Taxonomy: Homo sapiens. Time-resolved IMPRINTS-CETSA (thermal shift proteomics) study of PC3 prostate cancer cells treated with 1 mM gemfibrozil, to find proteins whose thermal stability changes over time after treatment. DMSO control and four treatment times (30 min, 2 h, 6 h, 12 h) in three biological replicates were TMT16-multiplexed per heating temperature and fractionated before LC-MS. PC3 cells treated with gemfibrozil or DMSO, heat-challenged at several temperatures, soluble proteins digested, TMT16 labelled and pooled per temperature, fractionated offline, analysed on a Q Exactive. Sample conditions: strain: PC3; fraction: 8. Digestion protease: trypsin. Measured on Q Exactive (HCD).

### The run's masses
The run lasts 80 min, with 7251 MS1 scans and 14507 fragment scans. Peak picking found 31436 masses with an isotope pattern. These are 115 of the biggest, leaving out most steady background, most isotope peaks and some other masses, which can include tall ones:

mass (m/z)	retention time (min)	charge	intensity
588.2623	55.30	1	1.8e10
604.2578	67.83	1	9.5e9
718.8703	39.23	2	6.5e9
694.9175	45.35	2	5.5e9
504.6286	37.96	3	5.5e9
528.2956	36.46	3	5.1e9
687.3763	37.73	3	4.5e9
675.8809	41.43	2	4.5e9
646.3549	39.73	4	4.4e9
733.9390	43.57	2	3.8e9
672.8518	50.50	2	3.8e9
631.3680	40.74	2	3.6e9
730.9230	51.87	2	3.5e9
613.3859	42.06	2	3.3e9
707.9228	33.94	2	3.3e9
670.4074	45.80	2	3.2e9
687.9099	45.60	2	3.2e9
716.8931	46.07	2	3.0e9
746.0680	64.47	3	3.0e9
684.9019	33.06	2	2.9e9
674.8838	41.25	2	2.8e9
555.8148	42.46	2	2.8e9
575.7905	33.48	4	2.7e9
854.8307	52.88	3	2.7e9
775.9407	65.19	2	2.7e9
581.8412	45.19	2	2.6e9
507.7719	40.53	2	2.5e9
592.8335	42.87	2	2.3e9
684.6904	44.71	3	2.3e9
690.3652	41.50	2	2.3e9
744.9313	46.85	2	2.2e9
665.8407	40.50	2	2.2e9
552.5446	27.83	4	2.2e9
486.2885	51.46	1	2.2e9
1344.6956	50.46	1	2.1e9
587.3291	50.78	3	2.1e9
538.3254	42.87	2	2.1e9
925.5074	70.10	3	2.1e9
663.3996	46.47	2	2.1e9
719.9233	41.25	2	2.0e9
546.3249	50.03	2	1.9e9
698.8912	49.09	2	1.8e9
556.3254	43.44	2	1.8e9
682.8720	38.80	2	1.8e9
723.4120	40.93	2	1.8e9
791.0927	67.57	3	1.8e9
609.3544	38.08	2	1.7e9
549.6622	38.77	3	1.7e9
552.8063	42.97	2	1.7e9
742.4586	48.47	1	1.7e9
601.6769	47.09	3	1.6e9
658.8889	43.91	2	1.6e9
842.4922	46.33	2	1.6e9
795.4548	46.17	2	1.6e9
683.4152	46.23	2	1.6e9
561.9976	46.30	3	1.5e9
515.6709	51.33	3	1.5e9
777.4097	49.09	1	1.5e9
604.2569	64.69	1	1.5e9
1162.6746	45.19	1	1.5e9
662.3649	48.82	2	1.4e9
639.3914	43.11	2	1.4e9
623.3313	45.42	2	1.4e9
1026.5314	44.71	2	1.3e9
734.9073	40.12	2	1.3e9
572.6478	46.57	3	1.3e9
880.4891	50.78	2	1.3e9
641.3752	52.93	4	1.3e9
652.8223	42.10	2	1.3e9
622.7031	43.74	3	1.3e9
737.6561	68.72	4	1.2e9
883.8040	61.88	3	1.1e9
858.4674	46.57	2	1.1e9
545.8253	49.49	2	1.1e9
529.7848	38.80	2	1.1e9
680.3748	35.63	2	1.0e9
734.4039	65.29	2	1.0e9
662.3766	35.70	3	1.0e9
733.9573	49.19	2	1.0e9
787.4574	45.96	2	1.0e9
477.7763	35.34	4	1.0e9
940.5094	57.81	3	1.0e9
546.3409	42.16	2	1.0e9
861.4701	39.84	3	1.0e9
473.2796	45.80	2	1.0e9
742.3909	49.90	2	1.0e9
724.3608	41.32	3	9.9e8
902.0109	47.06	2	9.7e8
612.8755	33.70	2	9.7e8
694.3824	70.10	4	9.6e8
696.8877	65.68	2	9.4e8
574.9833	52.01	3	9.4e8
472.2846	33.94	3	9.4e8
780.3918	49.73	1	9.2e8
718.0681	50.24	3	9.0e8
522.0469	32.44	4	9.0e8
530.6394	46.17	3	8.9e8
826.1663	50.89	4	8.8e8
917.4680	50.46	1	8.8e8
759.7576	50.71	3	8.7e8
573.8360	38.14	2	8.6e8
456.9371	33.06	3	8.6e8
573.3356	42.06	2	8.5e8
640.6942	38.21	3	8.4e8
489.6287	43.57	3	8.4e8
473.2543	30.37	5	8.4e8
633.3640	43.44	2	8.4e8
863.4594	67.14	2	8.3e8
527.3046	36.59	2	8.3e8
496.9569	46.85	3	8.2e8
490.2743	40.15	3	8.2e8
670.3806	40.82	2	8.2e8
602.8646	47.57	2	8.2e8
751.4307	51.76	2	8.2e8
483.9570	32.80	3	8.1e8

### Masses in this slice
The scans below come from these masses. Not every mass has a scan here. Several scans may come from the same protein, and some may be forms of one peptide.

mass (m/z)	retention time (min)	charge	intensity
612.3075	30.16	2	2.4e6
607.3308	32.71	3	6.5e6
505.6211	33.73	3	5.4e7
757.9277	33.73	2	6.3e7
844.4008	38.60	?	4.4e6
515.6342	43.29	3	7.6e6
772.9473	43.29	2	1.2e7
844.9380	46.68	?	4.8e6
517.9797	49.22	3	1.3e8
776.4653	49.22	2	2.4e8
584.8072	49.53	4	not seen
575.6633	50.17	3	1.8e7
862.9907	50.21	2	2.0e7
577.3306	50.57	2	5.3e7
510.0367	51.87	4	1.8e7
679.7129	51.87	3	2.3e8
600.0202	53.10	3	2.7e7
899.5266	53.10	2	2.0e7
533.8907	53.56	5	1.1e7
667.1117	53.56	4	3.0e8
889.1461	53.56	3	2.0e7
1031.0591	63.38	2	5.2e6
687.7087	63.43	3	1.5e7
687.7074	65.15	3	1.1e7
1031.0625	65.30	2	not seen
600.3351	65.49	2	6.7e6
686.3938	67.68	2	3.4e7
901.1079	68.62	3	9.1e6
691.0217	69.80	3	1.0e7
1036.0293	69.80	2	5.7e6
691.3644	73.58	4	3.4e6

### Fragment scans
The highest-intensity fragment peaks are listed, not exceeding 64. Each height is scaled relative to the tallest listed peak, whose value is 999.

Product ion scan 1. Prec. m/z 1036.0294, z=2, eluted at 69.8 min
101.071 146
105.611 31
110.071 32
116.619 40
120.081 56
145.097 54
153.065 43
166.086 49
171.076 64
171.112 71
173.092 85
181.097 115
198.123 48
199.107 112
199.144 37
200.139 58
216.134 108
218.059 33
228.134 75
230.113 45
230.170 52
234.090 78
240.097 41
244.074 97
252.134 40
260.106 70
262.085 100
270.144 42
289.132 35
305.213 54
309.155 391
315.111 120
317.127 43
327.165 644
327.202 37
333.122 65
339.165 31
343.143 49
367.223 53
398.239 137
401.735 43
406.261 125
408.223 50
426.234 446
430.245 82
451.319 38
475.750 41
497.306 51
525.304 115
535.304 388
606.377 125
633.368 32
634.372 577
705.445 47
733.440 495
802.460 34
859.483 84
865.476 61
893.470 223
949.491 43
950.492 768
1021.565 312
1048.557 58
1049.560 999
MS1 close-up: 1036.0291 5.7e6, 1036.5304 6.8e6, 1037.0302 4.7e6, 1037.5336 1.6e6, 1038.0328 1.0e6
Suggested sequence: [TMTpro]-TEVVC[Carbamidomethyl]GVPTQVVC[Carbamidomethyl]TAF
How sure: 99%
From: Proteasome assembly chaperone 3 (PSMG3, Q9BT73)
Identified fragments:
  166.086 y1 +F
  406.261 b1 +[TMTpro]-T
  535.304 b2 +E
  634.372 b3 +V
  733.440 b4 +V
  893.470 b5 +C[Carbamidomethyl]
  950.492 b6 +G
  1049.560 b7 +V
  606.377 a3
  705.445 a4
  865.476 a5
  1021.565 a7
  145.097 int(TA-CO)
  171.112 int(PT-CO)
  173.092 int(TA)
  181.097 int(PT-H2O)
  199.107 int(PT)
  199.144 int(VV)
  200.139 int(QV-CO)
  218.059 int(C[Carbamidomethyl]G)
  228.134 int(QV)
  230.113 int(TQ)
  234.090 int(C[Carbamidomethyl]T-CO)
  244.074 int(C[Carbamidomethyl]T-H2O)
  260.106 int(VC[Carbamidomethyl])
  262.085 int(C[Carbamidomethyl]T)
  309.155 int(PTQ-H2O)
  315.111 int(C[Carbamidomethyl]TA-H2O)
  317.127 int(VC[Carbamidomethyl]G)
  327.165 int(PTQ)
  327.202 int(QVV)
  333.122 int(C[Carbamidomethyl]TA)
  426.234 int(VPTQ)
  525.304 int(PTQVV)
  101.071 immonium Q
  120.081 immonium F
  305.213 intact tag

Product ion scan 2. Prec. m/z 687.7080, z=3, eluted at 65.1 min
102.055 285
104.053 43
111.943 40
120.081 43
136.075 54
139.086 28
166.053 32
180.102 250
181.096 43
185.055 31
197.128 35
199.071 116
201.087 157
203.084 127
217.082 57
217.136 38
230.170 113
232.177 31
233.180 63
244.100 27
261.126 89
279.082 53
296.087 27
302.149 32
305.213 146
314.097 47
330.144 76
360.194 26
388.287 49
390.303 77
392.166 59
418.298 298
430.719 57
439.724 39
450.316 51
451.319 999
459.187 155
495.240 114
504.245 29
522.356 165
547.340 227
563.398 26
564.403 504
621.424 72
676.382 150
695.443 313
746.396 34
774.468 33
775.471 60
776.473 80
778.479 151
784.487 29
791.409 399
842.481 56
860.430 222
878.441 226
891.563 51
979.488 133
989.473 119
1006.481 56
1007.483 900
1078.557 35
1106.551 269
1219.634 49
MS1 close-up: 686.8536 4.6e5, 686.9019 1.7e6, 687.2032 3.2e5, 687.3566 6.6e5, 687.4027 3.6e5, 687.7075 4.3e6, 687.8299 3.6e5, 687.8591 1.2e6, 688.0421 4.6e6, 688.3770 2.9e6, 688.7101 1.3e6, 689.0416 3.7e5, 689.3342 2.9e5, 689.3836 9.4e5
Suggested sequence: [TMTpro]-IEEDSEVLM[Oxidation]MIK[TMTpro]
How sure: 98%
From: Protein CutA (CUTA, O60888)
Identified fragments:
  451.319 y1 +K[TMTpro]
  564.403 y2 +I
  695.443 y3 +M
  842.481 y4 +M[Oxidation]
  418.298 b1 +[TMTpro]-I
  547.340 b2 +E
  676.382 b3 +E
  791.409 b4 +D
  878.441 b5 +S
  1007.483 b6 +E
  1106.551 b7 +V
  1219.634 b8 +L
  778.479 y4-CH4SO
  891.563 y5-CH4SO
  860.430 b5-H2O
  989.473 b6-H2O
  390.303 a1
  979.488 a6
  1078.557 a7
  199.071 int(SE-H2O)
  217.082 int(SE)
  261.126 int(LM[Oxidation])
  279.082 int(M[Oxidation]M)
  360.194 int(VLM[Oxidation])
  392.166 int(LM[Oxidation]M)
  102.055 immonium E
  104.053 immonium M
  305.213 intact tag

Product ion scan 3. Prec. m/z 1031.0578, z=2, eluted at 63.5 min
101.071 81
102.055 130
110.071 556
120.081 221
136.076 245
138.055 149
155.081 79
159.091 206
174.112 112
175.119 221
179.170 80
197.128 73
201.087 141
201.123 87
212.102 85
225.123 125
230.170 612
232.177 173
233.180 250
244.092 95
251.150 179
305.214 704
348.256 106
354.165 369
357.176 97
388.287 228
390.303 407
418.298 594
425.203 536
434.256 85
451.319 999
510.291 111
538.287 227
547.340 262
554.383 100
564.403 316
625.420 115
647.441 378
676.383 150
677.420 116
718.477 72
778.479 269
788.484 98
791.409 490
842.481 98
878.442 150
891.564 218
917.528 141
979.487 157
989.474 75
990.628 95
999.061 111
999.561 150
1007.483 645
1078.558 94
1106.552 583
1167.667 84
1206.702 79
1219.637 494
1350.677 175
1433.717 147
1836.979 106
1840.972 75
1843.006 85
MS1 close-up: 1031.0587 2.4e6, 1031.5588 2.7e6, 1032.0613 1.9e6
The same neutral mass as scan 2, at another charge, but 2 min earlier. A modification may sit on another residue here, which would move the fragments between the two sites. The peaks in common include that scan's b4, b5, b6, b7, b8, y1, y2 and y4.
Suggested sequence: [TMTpro]-IEEDSEVLMM[Oxidation]IK[TMTpro]
How sure: 95%
From: Protein CutA (CUTA, O60888)
Identified fragments:
  451.319 y1 +K[TMTpro]
  564.403 y2 +I
  842.481 y4 +MM[Oxidation]
  418.298 b1 +[TMTpro]-I
  547.340 b2 +E
  676.383 b3 +E
  791.409 b4 +D
  878.442 b5 +S
  1007.483 b6 +E
  1106.552 b7 +V
  1219.637 b8 +L
  1350.677 b9 +M
  647.441 y3-CH4SO
  778.479 y4-CH4SO
  891.564 y5-CH4SO
  990.628 y6-CH4SO
  1206.702 y8-CH4SO
  989.474 b6-H2O
  1433.717 b10-CH4SO
  390.303 a1
  979.487 a6
  1078.558 a7
  999.061 p-CH4SO^2
  102.055 immonium E
  305.214 intact tag
  999.561 p-CH4SO^2 isotope

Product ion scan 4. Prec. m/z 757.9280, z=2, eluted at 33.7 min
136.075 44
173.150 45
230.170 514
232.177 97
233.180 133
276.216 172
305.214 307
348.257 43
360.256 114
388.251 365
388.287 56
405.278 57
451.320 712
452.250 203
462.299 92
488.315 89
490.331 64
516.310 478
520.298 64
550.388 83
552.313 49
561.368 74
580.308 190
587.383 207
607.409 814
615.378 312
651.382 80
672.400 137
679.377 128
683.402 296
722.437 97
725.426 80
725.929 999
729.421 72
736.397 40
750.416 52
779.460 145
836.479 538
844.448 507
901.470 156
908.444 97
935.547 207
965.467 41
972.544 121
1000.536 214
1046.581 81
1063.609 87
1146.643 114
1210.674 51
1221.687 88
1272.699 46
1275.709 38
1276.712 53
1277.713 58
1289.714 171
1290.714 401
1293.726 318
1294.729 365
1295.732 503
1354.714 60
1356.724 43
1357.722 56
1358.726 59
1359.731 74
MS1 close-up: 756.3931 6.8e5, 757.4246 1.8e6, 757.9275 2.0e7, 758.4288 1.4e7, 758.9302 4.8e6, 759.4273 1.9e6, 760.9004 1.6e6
Suggested sequence: [TMTpro]-M[Oxidation]QVGGDGVK[TMTpro]
How sure: 99%
From: Neuroblast differentiation-associated protein AHNAK (AHNAK, Q09666)
Identified fragments:
  451.320 y1 +K[TMTpro]
  550.388 y2 +V
  607.409 y3 +G
  722.437 y4 +D
  779.460 y5 +G
  836.479 y6 +G
  935.547 y7 +V
  1063.609 y8 +Q
  452.250 b1 +[TMTpro]-M[Oxidation]
  580.308 b2 +Q
  679.377 b3 +V
  736.397 b4 +G
  908.444 b6 +GD
  965.467 b7 +G
  1046.581 y8-NH3
  516.310 b2-CH4SO
  615.378 b3-CH4SO
  672.400 b4-CH4SO
  729.421 b5-CH4SO
  844.448 b6-CH4SO
  901.470 b7-CH4SO
  1000.536 b8-CH4SO
  552.313 a2
  651.382 a3
  725.929 p-CH4SO^2
  305.214 intact tag

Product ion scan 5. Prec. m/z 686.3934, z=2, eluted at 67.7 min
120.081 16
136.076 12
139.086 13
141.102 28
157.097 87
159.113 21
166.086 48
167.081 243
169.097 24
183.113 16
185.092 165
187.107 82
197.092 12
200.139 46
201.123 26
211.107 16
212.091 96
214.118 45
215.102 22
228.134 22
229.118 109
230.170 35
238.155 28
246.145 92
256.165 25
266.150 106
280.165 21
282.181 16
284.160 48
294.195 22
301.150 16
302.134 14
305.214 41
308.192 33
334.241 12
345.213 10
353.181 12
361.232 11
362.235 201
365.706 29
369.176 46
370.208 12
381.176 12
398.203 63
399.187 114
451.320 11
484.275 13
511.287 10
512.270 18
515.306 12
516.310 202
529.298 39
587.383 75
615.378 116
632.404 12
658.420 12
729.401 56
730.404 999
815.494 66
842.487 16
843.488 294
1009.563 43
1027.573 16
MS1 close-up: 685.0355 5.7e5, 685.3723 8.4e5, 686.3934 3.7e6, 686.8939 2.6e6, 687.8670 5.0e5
Suggested sequence: [TMTpro]-GPGVDLPSVNL
How sure: 99%
From: Neuroblast differentiation-associated protein AHNAK (AHNAK, Q09666)
Identified fragments:
  246.145 y2 +NL
  345.213 y3 +V
  529.298 y5 +PS
  362.235 b1 +[TMTpro]-G
  516.310 b3 +PG
  615.378 b4 +V
  730.404 b5 +D
  843.488 b6 +L
  1027.573 b8 +PS
  228.134 y2-H2O
  229.118 y2-NH3
  511.287 y5-H2O
  512.270 y5-NH3
  1009.563 b8-H2O
  334.241 a1
  587.383 a4
  815.494 a6
  157.097 int(GV)
  159.113 int(SV-CO)
  167.081 int(PS-H2O)
  169.097 int(SV-H2O)
  185.092 int(PS)
  187.107 int(SV)
  214.118 int(VN)
  215.102 int(VD)
  266.150 int(PSV-H2O)
  284.160 int(PSV)
  301.150 int(SVN)
  369.176 int(PGVD)
  398.203 int(PSVN)
  305.214 intact tag

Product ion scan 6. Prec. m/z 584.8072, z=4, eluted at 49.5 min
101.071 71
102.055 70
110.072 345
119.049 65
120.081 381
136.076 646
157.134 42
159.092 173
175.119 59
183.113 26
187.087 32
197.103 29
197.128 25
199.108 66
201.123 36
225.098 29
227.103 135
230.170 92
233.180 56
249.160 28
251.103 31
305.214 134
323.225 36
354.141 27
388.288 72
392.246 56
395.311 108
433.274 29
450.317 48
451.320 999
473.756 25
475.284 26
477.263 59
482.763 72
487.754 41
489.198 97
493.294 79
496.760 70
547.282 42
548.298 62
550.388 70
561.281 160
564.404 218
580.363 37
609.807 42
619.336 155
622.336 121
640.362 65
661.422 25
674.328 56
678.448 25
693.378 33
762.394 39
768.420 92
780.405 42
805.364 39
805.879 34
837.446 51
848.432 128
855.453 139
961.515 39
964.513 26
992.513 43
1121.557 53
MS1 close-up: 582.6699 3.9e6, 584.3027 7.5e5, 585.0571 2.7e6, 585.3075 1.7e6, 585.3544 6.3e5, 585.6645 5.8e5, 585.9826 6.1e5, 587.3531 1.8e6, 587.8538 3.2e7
Suggested sequence: [TMTpro]-STFQSHEPEFDYLK[TMTpro]
How sure: 99%
From: Serine/threonine-protein phosphatase 2A 55 kDa regulatory subunit B alpha isoform (PPP2R2A, P63151) (or a close relative)
Identified fragments:
  451.320 y1 +K[TMTpro]
  564.404 y2 +L
  392.246 b1 +[TMTpro]-S
  493.294 b2 +T
  640.362 b3 +F
  768.420 b4 +Q
  855.453 b5 +S
  992.513 b6 +H
  496.760 b6^2
  1121.557 b7 +E
  561.281 b7^2
  609.807 b8^2 +P
  674.328 b9^2 +E
  475.284 b2-H2O
  837.446 b5-H2O
  487.754 b6-H2O^2
  964.513 a6
  197.103 int(SH-CO)
  199.108 int(EP-CO)
  225.098 int(SH)
  227.103 int(EP)
  354.141 int(SHE)
  489.198 int(PEFD)
  101.071 immonium Q
  102.055 immonium E
  110.072 immonium H
  120.081 immonium F
  136.076 immonium Y
  305.214 intact tag

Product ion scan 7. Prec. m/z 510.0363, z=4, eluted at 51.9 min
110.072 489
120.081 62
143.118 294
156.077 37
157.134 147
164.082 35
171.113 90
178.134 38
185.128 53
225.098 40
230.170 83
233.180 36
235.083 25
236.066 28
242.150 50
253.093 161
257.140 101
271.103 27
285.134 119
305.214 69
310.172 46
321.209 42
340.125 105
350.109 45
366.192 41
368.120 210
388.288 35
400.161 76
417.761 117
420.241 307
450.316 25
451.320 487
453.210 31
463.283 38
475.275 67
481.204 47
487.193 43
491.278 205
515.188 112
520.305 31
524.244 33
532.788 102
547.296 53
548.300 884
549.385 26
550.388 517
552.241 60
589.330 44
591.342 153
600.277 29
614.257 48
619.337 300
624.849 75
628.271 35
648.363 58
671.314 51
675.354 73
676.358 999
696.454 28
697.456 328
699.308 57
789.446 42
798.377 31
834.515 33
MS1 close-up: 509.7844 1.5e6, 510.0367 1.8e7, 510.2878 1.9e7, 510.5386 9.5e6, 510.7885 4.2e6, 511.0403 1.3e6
Suggested sequence: [TMTpro]-N[Deamidated]QQIARPSQEEK[TMTpro]
How sure: 99%
From: Nuclear receptor corepressor 1 (NCOR1, O75376)
Identified fragments:
  451.320 y1 +K[TMTpro]
  589.330 y7^2
  624.849 y8^2 +A
  420.241 b1 +[TMTpro]-N[Deamidated]
  548.300 b2 +Q
  676.358 b3 +Q
  789.446 b4 +I
  520.305 a2
  648.363 a3
  305.214 intact tag

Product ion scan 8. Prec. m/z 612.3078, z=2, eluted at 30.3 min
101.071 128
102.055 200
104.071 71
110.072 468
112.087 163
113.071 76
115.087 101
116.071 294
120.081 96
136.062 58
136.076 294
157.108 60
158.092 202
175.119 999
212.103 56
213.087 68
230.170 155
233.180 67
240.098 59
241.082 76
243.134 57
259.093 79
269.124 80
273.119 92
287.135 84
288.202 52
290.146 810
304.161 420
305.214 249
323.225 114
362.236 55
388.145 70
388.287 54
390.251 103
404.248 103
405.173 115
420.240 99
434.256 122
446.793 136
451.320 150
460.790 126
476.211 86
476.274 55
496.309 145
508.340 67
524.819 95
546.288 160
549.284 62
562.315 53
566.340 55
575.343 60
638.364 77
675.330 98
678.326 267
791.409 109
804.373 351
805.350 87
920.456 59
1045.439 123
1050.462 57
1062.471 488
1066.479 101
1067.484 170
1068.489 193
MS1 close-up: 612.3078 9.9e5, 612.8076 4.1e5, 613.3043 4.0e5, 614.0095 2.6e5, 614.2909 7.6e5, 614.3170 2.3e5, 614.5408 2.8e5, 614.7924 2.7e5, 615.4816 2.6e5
Suggested sequence: [TMTpro]-DEELEER
How sure: 99%
From: E3 ubiquitin-protein ligase HUWE1 (HUWE1, Q7Z6Z7) (or a close relative)
Identified fragments:
  175.119 y1 +R
  304.161 y2 +E
  546.288 y4 +LE
  675.330 y5 +E
  804.373 y6 +E
  420.240 b1 +[TMTpro]-D
  549.284 b2 +E
  678.326 b3 +E
  791.409 b4 +L
  920.456 b5 +E
  157.108 y1-H2O
  158.092 y1-NH3
  287.135 y2-NH3
  102.055 immonium E
  112.087 immonium R-NH3
  305.214 intact tag

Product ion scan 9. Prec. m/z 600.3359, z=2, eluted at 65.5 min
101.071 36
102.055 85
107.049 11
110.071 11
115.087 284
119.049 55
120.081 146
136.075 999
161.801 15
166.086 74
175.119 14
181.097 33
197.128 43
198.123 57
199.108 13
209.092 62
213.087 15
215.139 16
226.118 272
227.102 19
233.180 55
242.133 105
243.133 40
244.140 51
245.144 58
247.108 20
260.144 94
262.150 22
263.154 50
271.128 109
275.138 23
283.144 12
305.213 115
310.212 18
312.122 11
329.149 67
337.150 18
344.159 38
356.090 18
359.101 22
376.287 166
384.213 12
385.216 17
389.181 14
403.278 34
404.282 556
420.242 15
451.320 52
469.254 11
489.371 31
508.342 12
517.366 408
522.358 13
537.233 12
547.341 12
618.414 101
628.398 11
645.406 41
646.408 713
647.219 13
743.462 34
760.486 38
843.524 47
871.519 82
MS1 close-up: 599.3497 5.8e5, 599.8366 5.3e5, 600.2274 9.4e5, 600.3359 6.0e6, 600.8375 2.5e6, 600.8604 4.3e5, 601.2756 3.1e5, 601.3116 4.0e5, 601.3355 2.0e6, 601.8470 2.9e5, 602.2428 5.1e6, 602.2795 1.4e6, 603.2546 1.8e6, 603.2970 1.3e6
Suggested sequence: [TMTpro]-VIEPQYF
How sure: 98%
From: Leucine-rich PPR motif-containing protein, mitochondrial (LRPPRC, P42704)
Identified fragments:
  166.086 y1 +F
  329.149 y2 +Y
  404.282 b1 +[TMTpro]-V
  517.366 b2 +I
  646.408 b3 +E
  743.462 b4 +P
  871.519 b5 +Q
  537.233 y4-NH3
  628.398 b3-H2O
  376.287 a1
  489.371 a2
  618.414 a3
  843.524 a5
  198.123 int(PQ-CO)
  199.108 int(EP-CO)
  209.092 int(EP-H2O)
  215.139 int(IE-CO)
  226.118 int(PQ)
  227.102 int(EP)
  243.133 int(IE)
  389.181 int(PQY)
  101.071 immonium Q
  102.055 immonium E
  120.081 immonium F
  136.075 immonium Y
  305.213 intact tag

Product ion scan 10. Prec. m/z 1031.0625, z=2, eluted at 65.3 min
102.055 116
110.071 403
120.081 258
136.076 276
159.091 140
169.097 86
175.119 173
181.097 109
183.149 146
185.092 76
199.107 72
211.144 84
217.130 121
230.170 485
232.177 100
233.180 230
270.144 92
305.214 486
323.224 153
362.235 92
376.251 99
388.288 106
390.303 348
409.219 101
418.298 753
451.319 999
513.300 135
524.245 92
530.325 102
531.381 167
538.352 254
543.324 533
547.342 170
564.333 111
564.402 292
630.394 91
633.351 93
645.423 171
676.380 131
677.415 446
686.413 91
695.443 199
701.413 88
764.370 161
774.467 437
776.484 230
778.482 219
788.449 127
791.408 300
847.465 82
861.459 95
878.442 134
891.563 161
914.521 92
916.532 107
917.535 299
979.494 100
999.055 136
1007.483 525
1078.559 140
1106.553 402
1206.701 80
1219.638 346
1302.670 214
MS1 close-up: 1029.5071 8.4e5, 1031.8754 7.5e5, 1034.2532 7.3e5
Same neutral mass as scan 2, at another charge and at about the same time. Recurring here: scan 2's b4, b5, b6, b7, b8, y1, y2 and y3.
Suggested sequence: [TMTpro]-IEEDSEVLM[Oxidation]MIK[TMTpro]
How sure: 98%
From: Protein CutA (CUTA, O60888)
Identified fragments:
  451.319 y1 +K[TMTpro]
  564.402 y2 +I
  695.443 y3 +M
  418.298 b1 +[TMTpro]-I
  547.342 b2 +E
  676.380 b3 +E
  791.408 b4 +D
  878.442 b5 +S
  1007.483 b6 +E
  1106.553 b7 +V
  1219.638 b8 +L
  778.482 y4-CH4SO
  891.563 y5-CH4SO
  1206.701 y8-CH4SO
  1302.670 b9-CH4SO
  390.303 a1
  979.494 a6
  1078.559 a7
  999.055 p-CH4SO^2
  102.055 immonium E
  305.214 intact tag

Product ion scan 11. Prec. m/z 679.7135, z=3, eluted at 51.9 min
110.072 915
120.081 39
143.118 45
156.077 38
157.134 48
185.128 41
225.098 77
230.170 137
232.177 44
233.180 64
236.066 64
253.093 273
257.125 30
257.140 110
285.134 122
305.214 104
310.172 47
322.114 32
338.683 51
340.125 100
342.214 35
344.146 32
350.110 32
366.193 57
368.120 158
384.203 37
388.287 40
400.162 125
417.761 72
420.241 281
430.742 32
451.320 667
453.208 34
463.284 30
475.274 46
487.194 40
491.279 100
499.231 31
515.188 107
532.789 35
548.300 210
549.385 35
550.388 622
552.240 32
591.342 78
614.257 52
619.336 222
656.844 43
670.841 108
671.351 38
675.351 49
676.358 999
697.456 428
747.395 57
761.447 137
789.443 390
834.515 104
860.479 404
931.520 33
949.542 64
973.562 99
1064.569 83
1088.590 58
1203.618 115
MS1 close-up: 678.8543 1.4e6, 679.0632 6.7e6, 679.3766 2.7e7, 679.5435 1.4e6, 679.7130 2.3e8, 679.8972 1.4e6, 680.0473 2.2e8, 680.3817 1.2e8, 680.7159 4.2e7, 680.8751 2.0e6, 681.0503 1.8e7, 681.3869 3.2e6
The same neutral mass as scan 7, in a different charge state and at about the same time. The peaks in common include scan 7's b1, b2, b3, b4 and y1.
Suggested sequence: [TMTpro]-N[Deamidated]QQIARPSQEEK[TMTpro]
How sure: 98%
From: Nuclear receptor corepressor 1 (NCOR1, O75376)
Identified fragments:
  451.320 y1 +K[TMTpro]
  420.241 b1 +[TMTpro]-N[Deamidated]
  548.300 b2 +Q
  676.358 b3 +Q
  789.443 b4 +I
  860.479 b5 +A
  761.447 a4
  305.214 intact tag

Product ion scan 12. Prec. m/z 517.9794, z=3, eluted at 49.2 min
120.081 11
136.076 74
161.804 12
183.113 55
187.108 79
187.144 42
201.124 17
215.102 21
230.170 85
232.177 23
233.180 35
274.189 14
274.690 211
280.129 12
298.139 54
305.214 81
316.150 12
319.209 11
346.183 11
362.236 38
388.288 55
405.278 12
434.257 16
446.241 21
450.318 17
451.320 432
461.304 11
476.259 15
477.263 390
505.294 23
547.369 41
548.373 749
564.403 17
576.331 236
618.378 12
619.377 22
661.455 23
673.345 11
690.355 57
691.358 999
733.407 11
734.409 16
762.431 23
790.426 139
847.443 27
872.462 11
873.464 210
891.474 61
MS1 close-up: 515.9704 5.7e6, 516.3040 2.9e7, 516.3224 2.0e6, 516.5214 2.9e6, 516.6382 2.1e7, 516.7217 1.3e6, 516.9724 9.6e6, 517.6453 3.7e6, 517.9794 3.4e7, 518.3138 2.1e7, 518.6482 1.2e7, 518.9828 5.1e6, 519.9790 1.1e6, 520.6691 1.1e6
Suggested sequence: [TMTpro]-GDVDVTLPK[TMTpro]
How sure: 98%
From: Neuroblast differentiation-associated protein AHNAK (AHNAK, Q09666)
Identified fragments:
  451.320 y1 +K[TMTpro]
  548.373 y2 +P
  274.690 y2^2
  661.455 y3 +L
  362.236 b1 +[TMTpro]-G
  477.263 b2 +D
  576.331 b3 +V
  691.358 b4 +D
  790.426 b5 +V
  891.474 b6 +T
  673.345 b4-H2O
  873.464 b6-H2O
  762.431 a5
  183.113 int(VT-H2O)
  187.108 int(DV-CO)
  201.124 int(VT)
  215.102 int(DV)
  298.139 int(DVT-H2O)
  316.150 int(DVT)
  305.214 intact tag

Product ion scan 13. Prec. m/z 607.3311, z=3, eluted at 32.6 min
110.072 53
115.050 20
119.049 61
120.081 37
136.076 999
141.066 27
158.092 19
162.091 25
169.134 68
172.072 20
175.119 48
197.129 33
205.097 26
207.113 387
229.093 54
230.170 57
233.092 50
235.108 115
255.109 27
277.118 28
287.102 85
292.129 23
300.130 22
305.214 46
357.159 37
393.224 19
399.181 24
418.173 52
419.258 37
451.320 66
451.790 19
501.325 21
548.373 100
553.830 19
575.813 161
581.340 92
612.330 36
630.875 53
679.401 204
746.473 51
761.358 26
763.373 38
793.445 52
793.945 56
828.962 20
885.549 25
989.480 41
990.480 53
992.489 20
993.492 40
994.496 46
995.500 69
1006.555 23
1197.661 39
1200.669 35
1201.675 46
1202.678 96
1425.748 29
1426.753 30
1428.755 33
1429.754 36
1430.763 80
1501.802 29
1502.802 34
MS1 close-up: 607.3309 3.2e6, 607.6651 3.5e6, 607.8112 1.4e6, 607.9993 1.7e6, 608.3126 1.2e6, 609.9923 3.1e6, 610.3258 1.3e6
Suggested sequence: YAGGNPVC[Carbamidomethyl]VRPTPK[TMTpro]
How sure: 99%
From: PCNA-associated factor (PCLAF, Q15004)
Identified fragments:
  451.320 y1 +K[TMTpro]
  548.373 y2 +P
  746.473 y4 +PT
  451.790 y5^2 +R
  501.325 y6^2 +V
  581.340 y7^2 +C[Carbamidomethyl]
  630.875 y8^2 +V
  679.401 y9^2 +P
  793.445 y12^2 +GGN
  828.962 y13^2 +A
  235.108 b2 +YA
  292.129 b3 +G
  885.549 y5-NH3
  207.113 a2
  115.050 int(GG)
  169.134 int(PV-CO)
  172.072 int(GN)
  197.129 int(PV)
  229.093 int(GGN)
  300.130 int(AGGN)
  357.159 int(PVC[Carbamidomethyl])
  612.330 int(PVC[Carbamidomethyl]VR)
  136.076 immonium Y
  305.214 intact tag
  793.945 y12^2 isotope

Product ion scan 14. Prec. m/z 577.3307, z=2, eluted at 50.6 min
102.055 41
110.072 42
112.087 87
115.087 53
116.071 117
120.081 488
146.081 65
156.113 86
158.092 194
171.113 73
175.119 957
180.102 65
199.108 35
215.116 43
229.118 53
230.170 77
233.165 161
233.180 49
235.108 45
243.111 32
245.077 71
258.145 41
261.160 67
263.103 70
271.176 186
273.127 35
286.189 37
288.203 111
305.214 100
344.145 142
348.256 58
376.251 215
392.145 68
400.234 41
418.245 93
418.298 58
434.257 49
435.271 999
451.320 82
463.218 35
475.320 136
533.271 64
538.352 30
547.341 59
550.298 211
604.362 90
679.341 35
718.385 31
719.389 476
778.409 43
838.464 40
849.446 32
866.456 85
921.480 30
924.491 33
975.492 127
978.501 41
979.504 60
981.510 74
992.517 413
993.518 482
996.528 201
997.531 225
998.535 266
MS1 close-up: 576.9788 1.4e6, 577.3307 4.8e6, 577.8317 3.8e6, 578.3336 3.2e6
Suggested sequence: [TMTpro]-AVEDFLR
How sure: 99%
From: Presequence protease, mitochondrial (PITRM1, Q5JRX3)
Identified fragments:
  175.119 y1 +R
  288.203 y2 +L
  435.271 y3 +F
  550.298 y4 +D
  679.341 y5 +E
  778.409 y6 +V
  376.251 b1 +[TMTpro]-A
  475.320 b2 +V
  604.362 b3 +E
  719.389 b4 +D
  866.456 b5 +F
  158.092 y1-NH3
  271.176 y2-NH3
  418.245 y3-NH3
  533.271 y4-NH3
  348.256 a1
  838.464 a5
  229.118 int(VE)
  233.165 int(FL-CO)
  235.108 int(DF-CO)
  245.077 int(ED)
  261.160 int(FL)
  263.103 int(DF)
  344.145 int(VED)
  392.145 int(EDF)
  102.055 immonium E
  112.087 immonium R-NH3
  120.081 immonium F
  305.214 intact tag

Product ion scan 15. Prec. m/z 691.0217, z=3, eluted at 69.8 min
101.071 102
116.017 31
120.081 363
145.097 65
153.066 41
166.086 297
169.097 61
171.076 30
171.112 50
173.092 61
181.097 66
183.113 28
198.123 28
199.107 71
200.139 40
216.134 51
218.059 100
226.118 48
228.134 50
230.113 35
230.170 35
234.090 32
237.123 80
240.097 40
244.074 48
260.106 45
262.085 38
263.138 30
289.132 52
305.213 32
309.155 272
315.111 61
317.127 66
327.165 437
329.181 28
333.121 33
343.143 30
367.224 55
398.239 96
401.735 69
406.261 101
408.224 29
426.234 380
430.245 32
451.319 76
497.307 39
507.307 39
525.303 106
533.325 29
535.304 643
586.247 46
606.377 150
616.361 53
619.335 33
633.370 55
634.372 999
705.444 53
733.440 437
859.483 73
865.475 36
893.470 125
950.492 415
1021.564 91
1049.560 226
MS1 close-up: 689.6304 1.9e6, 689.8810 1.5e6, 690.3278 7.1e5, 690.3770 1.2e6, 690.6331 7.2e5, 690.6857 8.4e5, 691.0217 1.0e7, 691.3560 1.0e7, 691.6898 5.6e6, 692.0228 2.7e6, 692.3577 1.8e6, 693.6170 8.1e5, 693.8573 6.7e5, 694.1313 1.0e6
The same neutral mass as scan 1, in a different charge state and at about the same time. The peaks in common include scan 1's b1, b2, b3, b4, b5, b6, b7 and y1.
Suggested sequence: [TMTpro]-TEVVC[Carbamidomethyl]GVPTQVVC[Carbamidomethyl]TAF
How sure: 99%
From: Proteasome assembly chaperone 3 (PSMG3, Q9BT73)
Identified fragments:
  166.086 y1 +F
  237.123 y2 +A
  406.261 b1 +[TMTpro]-T
  535.304 b2 +E
  634.372 b3 +V
  733.440 b4 +V
  893.470 b5 +C[Carbamidomethyl]
  950.492 b6 +G
  1049.560 b7 +V
  616.361 b3-H2O
  507.307 a2
  606.377 a3
  705.444 a4
  865.475 a5
  1021.564 a7
  145.097 int(TA-CO)
  171.112 int(PT-CO)
  173.092 int(TA)
  181.097 int(PT-H2O)
  199.107 int(PT)
  200.139 int(QV-CO)
  218.059 int(C[Carbamidomethyl]G)
  228.134 int(QV)
  230.113 int(TQ)
  234.090 int(C[Carbamidomethyl]T-CO)
  244.074 int(C[Carbamidomethyl]T-H2O)
  260.106 int(VC[Carbamidomethyl])
  262.085 int(C[Carbamidomethyl]T)
  309.155 int(PTQ-H2O)
  315.111 int(C[Carbamidomethyl]TA-H2O)
  317.127 int(VC[Carbamidomethyl]G)
  327.165 int(PTQ)
  329.181 int(TQV)
  333.121 int(C[Carbamidomethyl]TA)
  426.234 int(VPTQ)
  525.303 int(PTQVV)
  101.071 immonium Q
  120.081 immonium F
  305.213 intact tag

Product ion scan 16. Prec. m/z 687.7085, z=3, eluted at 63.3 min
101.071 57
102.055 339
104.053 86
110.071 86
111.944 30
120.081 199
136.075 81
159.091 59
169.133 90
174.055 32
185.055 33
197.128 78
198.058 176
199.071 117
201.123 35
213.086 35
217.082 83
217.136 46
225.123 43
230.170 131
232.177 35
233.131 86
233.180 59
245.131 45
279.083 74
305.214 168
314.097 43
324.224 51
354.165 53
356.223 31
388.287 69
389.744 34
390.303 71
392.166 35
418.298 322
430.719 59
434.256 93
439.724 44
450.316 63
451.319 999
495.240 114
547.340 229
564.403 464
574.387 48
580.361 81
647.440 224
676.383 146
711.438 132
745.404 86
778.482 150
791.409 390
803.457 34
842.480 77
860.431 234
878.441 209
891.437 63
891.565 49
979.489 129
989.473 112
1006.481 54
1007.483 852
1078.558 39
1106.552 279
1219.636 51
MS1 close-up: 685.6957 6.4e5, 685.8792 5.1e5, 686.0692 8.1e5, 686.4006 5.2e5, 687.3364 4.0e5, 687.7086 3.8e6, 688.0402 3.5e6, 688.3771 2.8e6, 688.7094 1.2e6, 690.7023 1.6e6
The same precursor as scan 2, but 2 min earlier. A modification may sit on another residue here, which would move the fragments between the two sites. Recurring here: that scan's b4, b5, b6, b7, b8, y1, y2 and y4.
Suggested sequence: [TMTpro]-IEEDSEVLMM[Oxidation]IK[TMTpro]
How sure: 99%
From: Protein CutA (CUTA, O60888)
Identified fragments:
  451.319 y1 +K[TMTpro]
  564.403 y2 +I
  711.438 y3 +M[Oxidation]
  356.223 y3^2
  842.480 y4 +M
  418.298 b1 +[TMTpro]-I
  547.340 b2 +E
  676.383 b3 +E
  791.409 b4 +D
  878.441 b5 +S
  1007.483 b6 +E
  1106.552 b7 +V
  1219.636 b8 +L
  647.440 y3-CH4SO
  324.224 y3-CH4SO^2
  778.482 y4-CH4SO
  891.565 y5-CH4SO
  860.431 b5-H2O
  989.473 b6-H2O
  390.303 a1
  979.489 a6
  1078.558 a7
  199.071 int(SE-H2O)
  217.082 int(SE)
  217.136 int(LM-CO)
  245.131 int(LM)
  279.083 int(MM[Oxidation])
  392.166 int(LMM[Oxidation])
  102.055 immonium E
  104.053 immonium M
  305.214 intact tag

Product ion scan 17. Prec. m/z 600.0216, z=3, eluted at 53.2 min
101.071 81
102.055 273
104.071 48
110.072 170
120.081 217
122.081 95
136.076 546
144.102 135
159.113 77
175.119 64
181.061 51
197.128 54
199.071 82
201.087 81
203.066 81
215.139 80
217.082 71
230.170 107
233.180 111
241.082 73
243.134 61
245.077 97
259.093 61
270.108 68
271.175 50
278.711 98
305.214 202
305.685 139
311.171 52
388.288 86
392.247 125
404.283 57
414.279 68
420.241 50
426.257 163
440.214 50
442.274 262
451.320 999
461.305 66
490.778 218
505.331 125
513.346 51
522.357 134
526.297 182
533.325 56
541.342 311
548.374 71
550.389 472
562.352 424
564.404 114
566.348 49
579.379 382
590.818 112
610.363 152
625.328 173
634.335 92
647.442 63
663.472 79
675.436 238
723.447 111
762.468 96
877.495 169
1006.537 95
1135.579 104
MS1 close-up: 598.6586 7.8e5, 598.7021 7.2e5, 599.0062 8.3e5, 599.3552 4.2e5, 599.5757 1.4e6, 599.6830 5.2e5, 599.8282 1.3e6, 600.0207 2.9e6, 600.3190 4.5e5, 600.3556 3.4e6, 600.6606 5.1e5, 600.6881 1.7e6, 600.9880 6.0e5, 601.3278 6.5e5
Suggested sequence: [TMTpro]-SLGLSDEEIVK[TMTpro]
How sure: 99%
From: Leucine--tRNA ligase, cytoplasmic (LARS1, Q9P2J5)
Identified fragments:
  451.320 y1 +K[TMTpro]
  550.389 y2 +V
  663.472 y3 +I
  392.247 b1 +[TMTpro]-S
  505.331 b2 +L
  562.352 b3 +G
  675.436 b4 +L
  762.468 b5 +S
  877.495 b6 +D
  1006.537 b7 +E
  1135.579 b8 +E
  647.442 a4
  102.055 immonium E
  305.214 intact tag

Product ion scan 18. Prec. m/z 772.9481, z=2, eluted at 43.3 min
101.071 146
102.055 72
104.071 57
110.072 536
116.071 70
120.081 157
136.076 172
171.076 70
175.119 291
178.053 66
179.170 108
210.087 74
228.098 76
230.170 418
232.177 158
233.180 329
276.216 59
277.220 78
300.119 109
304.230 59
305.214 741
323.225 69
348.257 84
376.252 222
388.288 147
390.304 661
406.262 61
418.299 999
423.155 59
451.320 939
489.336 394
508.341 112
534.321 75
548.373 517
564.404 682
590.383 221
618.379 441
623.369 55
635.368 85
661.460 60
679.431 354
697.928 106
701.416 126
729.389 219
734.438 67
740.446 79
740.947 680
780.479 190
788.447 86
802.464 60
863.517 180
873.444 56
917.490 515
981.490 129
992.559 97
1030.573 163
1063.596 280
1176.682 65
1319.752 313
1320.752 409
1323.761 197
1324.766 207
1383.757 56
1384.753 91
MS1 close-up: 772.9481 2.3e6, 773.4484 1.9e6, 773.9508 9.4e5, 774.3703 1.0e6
Suggested sequence: [TMTpro]-IAEM[Oxidation]TDIK[TMTpro]
How sure: 99%
From: Presequence protease, mitochondrial (PITRM1, Q5JRX3)
Identified fragments:
  451.320 y1 +K[TMTpro]
  564.404 y2 +I
  679.431 y3 +D
  780.479 y4 +T
  418.299 b1 +[TMTpro]-I
  489.336 b2 +A
  618.379 b3 +E
  981.490 b6 +M[Oxidation]TD
  863.517 y5-CH4SO
  992.559 y6-CH4SO
  1063.596 y7-CH4SO
  701.416 b4-CH4SO
  802.464 b5-CH4SO
  917.490 b6-CH4SO
  1030.573 b7-CH4SO
  390.304 a1
  590.383 a3
  740.947 p-CH4SO^2
  102.055 immonium E
  305.214 intact tag

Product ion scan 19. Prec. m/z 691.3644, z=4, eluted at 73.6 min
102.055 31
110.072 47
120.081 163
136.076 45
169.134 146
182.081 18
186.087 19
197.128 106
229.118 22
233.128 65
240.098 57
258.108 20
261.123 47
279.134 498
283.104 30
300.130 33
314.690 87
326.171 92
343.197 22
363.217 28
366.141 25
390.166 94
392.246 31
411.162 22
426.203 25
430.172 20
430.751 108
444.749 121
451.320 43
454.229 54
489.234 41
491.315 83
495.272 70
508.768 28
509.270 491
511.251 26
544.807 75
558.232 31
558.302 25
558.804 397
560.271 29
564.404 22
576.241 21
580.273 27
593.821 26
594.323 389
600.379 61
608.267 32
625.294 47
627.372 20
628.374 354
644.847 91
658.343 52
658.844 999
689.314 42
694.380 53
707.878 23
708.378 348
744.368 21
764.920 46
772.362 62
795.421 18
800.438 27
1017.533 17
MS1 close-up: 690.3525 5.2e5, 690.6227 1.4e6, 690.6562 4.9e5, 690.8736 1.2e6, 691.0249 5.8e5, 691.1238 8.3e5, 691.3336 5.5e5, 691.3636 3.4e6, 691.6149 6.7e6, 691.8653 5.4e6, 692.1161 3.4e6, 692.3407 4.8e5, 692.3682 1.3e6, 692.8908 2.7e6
Suggested sequence: [TMTpro]-SVHPYEVAEVIALPVEQGNFPY
How sure: 99%
From: Protein CutA (CUTA, O60888)
Identified fragments:
  182.081 y1 +Y
  279.134 y2 +P
  426.203 y3 +F
  392.246 b1 +[TMTpro]-S
  491.315 b2 +V
  628.374 b3 +H
  314.690 b3^2
  363.217 b4^2 +P
  444.749 b5^2 +Y
  1017.533 b6 +E
  509.270 b6^2
  558.804 b7^2 +V
  594.323 b8^2 +A
  658.844 b9^2 +E
  708.378 b10^2 +V
  764.920 b11^2 +I
  800.438 b12^2 +A
  261.123 y2-H2O
  600.379 a3
  169.134 int(PV-CO)
  186.087 int(QG)
  197.128 int(PV)
  229.118 int(EV)
  240.098 int(EQ-H2O)
  258.108 int(EQ)
  300.130 int(QGN)
  326.171 int(PVE)
  390.166 int(PYE)
  454.229 int(PVEQ)
  489.234 int(PYEV)
  511.251 int(PVEQG)
  560.271 int(PYEVA)
  625.294 int(PVEQGN)
  689.314 int(PYEVAE)
  102.055 immonium E
  110.072 immonium H
  120.081 immonium F
  136.076 immonium Y

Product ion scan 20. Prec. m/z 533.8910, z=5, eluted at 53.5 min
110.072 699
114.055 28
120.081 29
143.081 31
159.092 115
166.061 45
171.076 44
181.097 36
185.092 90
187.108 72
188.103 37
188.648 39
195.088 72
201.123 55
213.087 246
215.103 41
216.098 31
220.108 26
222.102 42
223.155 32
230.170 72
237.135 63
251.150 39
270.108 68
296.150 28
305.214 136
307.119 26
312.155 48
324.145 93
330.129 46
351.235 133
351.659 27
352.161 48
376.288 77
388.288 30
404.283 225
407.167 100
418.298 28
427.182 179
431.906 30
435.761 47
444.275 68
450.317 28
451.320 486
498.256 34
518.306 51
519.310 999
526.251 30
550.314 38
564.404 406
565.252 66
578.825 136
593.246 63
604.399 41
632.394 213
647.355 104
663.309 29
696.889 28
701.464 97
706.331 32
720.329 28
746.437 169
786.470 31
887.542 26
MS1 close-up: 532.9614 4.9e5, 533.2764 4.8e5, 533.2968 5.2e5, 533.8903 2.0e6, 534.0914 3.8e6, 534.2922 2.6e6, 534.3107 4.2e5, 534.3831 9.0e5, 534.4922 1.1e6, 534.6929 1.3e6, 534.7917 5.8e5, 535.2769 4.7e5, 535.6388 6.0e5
Suggested sequence: [TMTpro]-VDINTPDVDVHGPDWHLK[TMTpro]
How sure: 99%
From: Neuroblast differentiation-associated protein AHNAK (AHNAK, Q09666)
Identified fragments:
  451.320 y1 +K[TMTpro]
  564.404 y2 +L
  701.464 y3 +H
  351.235 y3^2
  887.542 y4 +W
  444.275 y4^2
  550.314 y6^2 +PD
  578.825 y7^2 +G
  647.355 y8^2 +H
  431.906 y8^3
  696.889 y9^2 +V
  404.283 b1 +[TMTpro]-V
  519.310 b2 +D
  632.394 b3 +I
  746.437 b4 +N
  435.761 y4-NH3^2
  376.288 a1
  604.399 a3
  185.092 int(PD-CO)
  187.108 int(DV-CO)
  188.103 int(NT-CO)
  195.088 int(HG)
  213.087 int(PD)
  215.103 int(DV)
  216.098 int(NT)
  223.155 int(HL-CO)
  237.135 int(VH)
  251.150 int(HL)
  270.108 int(GPD)
  296.150 int(WH-CO)
  312.155 int(PDV)
  324.145 int(WH)
  330.129 int(DVD)
  352.161 int(DVH)
  407.167 int(HGPD)
  427.182 int(PDVD)
  526.251 int(PDVDV)
  663.309 int(PDVDVH)
  110.072 immonium H
  159.092 immonium W
  305.214 intact tag

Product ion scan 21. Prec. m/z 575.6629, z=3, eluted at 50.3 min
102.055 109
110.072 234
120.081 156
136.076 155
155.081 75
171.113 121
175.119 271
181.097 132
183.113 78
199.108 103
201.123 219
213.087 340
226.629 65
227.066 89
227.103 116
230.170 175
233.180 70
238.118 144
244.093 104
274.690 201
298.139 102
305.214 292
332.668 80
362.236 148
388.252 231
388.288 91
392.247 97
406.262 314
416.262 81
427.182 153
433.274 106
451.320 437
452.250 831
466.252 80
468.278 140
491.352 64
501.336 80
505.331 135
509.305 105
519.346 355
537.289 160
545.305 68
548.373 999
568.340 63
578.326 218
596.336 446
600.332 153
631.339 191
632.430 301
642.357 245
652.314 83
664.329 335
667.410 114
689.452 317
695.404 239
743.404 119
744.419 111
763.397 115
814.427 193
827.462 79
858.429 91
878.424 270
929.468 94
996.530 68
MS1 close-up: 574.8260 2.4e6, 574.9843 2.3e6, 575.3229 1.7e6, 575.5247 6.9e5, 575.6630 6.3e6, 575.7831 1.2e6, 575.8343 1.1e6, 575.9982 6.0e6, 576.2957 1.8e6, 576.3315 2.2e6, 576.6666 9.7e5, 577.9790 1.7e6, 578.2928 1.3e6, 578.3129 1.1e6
Suggested sequence: [TMTpro]-M[Oxidation]PDVDISVPK[TMTpro]
How sure: 99%
From: Neuroblast differentiation-associated protein AHNAK (AHNAK, Q09666)
Identified fragments:
  451.320 y1 +K[TMTpro]
  548.373 y2 +P
  274.690 y2^2
  452.250 b1 +[TMTpro]-M[Oxidation]
  664.329 b3 +PD
  763.397 b4 +V
  878.424 b5 +D
  600.332 b3-CH4SO
  814.427 b5-CH4SO
  427.182 int(PDVD)
  305.214 intact tag

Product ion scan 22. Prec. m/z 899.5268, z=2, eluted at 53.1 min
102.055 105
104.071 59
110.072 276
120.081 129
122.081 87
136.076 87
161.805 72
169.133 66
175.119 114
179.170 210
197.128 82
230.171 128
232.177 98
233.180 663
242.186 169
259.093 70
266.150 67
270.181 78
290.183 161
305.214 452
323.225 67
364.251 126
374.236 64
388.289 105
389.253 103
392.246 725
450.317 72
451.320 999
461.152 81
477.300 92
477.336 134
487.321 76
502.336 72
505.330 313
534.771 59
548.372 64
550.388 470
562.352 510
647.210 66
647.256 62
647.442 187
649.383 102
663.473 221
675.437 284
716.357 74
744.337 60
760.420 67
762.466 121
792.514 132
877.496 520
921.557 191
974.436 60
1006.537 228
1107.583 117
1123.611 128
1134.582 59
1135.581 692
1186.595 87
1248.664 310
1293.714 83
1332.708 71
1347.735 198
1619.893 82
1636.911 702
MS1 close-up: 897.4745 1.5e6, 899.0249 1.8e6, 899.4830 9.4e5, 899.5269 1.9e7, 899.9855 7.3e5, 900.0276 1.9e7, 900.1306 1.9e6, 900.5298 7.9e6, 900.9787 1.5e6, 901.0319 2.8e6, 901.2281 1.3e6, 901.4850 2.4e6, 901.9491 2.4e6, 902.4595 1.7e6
The same neutral mass as scan 17, at another charge and at about the same time. The peaks in common include that scan's b4, b5, b6, b7, b8, y1, y2 and y3.
Suggested sequence: [TMTpro]-SLGLSDEEIVK[TMTpro]
How sure: 99%
From: Leucine--tRNA ligase, cytoplasmic (LARS1, Q9P2J5)
Identified fragments:
  451.320 y1 +K[TMTpro]
  550.388 y2 +V
  663.473 y3 +I
  792.514 y4 +E
  921.557 y5 +E
  1123.611 y7 +SD
  1293.714 y9 +GL
  392.246 b1 +[TMTpro]-S
  505.330 b2 +L
  562.352 b3 +G
  675.437 b4 +L
  762.466 b5 +S
  877.496 b6 +D
  1006.537 b7 +E
  1135.581 b8 +E
  1248.664 b9 +I
  1347.735 b10 +V
  487.321 b2-H2O
  364.251 a1
  477.336 a2
  647.442 a4
  1107.583 a8
  259.093 int(EE)
  461.152 int(SDEE)
  102.055 immonium E
  305.214 intact tag

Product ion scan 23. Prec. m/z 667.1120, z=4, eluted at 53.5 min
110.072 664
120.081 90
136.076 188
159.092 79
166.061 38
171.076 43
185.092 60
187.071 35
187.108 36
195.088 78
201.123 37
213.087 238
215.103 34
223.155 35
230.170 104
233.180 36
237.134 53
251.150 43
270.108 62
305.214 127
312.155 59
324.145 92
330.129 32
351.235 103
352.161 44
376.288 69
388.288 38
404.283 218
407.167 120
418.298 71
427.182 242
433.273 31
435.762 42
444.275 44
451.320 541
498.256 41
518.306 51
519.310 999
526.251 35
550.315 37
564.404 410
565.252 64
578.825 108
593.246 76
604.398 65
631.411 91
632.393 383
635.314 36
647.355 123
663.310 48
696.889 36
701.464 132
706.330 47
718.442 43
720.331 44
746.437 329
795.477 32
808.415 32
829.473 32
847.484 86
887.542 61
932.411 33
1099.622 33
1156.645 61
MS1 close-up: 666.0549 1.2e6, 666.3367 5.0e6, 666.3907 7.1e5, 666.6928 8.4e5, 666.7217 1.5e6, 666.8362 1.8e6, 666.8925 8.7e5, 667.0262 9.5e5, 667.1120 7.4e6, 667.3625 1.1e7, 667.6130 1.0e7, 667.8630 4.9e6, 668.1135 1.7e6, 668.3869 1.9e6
Same neutral mass as scan 20, at another charge and at about the same time. Shared peaks include scan 20's y3, y3^2, y4, y4^2, y6^2, y7^2, y8^2 and y9^2.
Suggested sequence: [TMTpro]-VDINTPDVDVHGPDWHLK[TMTpro]
How sure: 99%
From: Neuroblast differentiation-associated protein AHNAK (AHNAK, Q09666)
Identified fragments:
  451.320 y1 +K[TMTpro]
  564.404 y2 +L
  701.464 y3 +H
  351.235 y3^2
  887.542 y4 +W
  444.275 y4^2
  1099.622 y6 +PD
  550.315 y6^2
  1156.645 y7 +G
  578.825 y7^2
  647.355 y8^2 +H
  696.889 y9^2 +V
  404.283 b1 +[TMTpro]-V
  519.310 b2 +D
  632.393 b3 +I
  746.437 b4 +N
  847.484 b5 +T
  435.762 y4-NH3^2
  829.473 b5-H2O
  376.288 a1
  604.398 a3
  718.442 a4
  185.092 int(PD-CO)
  187.108 int(DV-CO)
  195.088 int(HG)
  213.087 int(PD)
  215.103 int(DV)
  223.155 int(HL-CO)
  237.134 int(VH)
  251.150 int(HL)
  270.108 int(GPD)
  312.155 int(PDV)
  324.145 int(WH)
  330.129 int(DVD)
  352.161 int(DVH)
  407.167 int(HGPD)
  427.182 int(PDVD)
  526.251 int(PDVDV)
  663.310 int(PDVDVH)
  110.072 immonium H
  159.092 immonium W
  305.214 intact tag

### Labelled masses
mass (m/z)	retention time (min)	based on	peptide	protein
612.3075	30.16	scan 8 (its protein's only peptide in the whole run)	[TMTpro]-DEELEER	HUWE1 (or a close relative) (rests on one peptide)
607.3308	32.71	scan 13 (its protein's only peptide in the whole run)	YAGGNPVC[Carbamidomethyl]VRPTPK[TMTpro]	PCLAF (rests on one peptide)
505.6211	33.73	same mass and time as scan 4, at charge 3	[TMTpro]-M[Oxidation]QVGGDGVK[TMTpro]	AHNAK
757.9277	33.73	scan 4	[TMTpro]-M[Oxidation]QVGGDGVK[TMTpro]	AHNAK
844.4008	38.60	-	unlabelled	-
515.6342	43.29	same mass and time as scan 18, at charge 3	[TMTpro]-IAEM[Oxidation]TDIK[TMTpro]	PITRM1
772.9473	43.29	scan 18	[TMTpro]-IAEM[Oxidation]TDIK[TMTpro]	PITRM1
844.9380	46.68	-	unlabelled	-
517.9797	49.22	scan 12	[TMTpro]-GDVDVTLPK[TMTpro]	AHNAK
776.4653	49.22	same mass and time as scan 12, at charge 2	[TMTpro]-GDVDVTLPK[TMTpro]	AHNAK
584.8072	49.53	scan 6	[TMTpro]-STFQSHEPEFDYLK[TMTpro]	PPP2R2A (or a close relative)
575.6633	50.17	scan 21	[TMTpro]-M[Oxidation]PDVDISVPK[TMTpro]	AHNAK
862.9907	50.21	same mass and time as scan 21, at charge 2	[TMTpro]-M[Oxidation]PDVDISVPK[TMTpro]	AHNAK
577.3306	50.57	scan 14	[TMTpro]-AVEDFLR	PITRM1
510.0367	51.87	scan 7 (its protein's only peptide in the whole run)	[TMTpro]-N[Deamidated]QQIARPSQEEK[TMTpro]	NCOR1 (rests on one peptide)
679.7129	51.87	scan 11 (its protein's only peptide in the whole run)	[TMTpro]-N[Deamidated]QQIARPSQEEK[TMTpro]	NCOR1 (rests on one peptide)
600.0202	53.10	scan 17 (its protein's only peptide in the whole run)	[TMTpro]-SLGLSDEEIVK[TMTpro]	LARS1 (rests on one peptide)
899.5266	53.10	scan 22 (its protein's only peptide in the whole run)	[TMTpro]-SLGLSDEEIVK[TMTpro]	LARS1 (rests on one peptide)
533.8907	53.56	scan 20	[TMTpro]-VDINTPDVDVHGPDWHLK[TMTpro]	AHNAK
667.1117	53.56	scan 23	[TMTpro]-VDINTPDVDVHGPDWHLK[TMTpro]	AHNAK
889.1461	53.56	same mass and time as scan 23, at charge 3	[TMTpro]-VDINTPDVDVHGPDWHLK[TMTpro]	AHNAK
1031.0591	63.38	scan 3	[TMTpro]-IEEDSEVLMM[Oxidation]IK[TMTpro]	CUTA
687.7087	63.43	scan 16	[TMTpro]-IEEDSEVLMM[Oxidation]IK[TMTpro]	CUTA
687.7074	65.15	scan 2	[TMTpro]-IEEDSEVLM[Oxidation]MIK[TMTpro]	CUTA
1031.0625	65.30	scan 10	[TMTpro]-IEEDSEVLM[Oxidation]MIK[TMTpro]	CUTA
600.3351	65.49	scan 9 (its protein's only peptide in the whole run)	[TMTpro]-VIEPQYF	LRPPRC (rests on one peptide)
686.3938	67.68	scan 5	[TMTpro]-GPGVDLPSVNL	AHNAK
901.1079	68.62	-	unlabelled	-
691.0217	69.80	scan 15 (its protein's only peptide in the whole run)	[TMTpro]-TEVVC[Carbamidomethyl]GVPTQVVC[Carbamidomethyl]TAF	PSMG3 (rests on one peptide)
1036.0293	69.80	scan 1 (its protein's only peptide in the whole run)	[TMTpro]-TEVVC[Carbamidomethyl]GVPTQVVC[Carbamidomethyl]TAF	PSMG3 (rests on one peptide)
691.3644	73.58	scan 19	[TMTpro]-SVHPYEVAEVIALPVEQGNFPY	CUTA

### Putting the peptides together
- Scans 2, 3, 10, 16 and 19: 2 peptides of Protein CutA (CUTA, O60888). These scans cover residues 113-124 and 139-160 of its 179 residues.
- Scans 4, 5, 12, 20, 21 and 23: 5 peptides of Neuroblast differentiation-associated protein AHNAK (AHNAK, Q09666). These scans cover residues 4737-4745, 4762-4779, 5145-5154, 5282-5292 and 5338-5346 of its 5890 residues.
- Scans 14 and 18: 2 peptides of Presequence protease, mitochondrial (PITRM1, Q5JRX3). These scans cover residues 752-759 and 795-801 of its 1037 residues.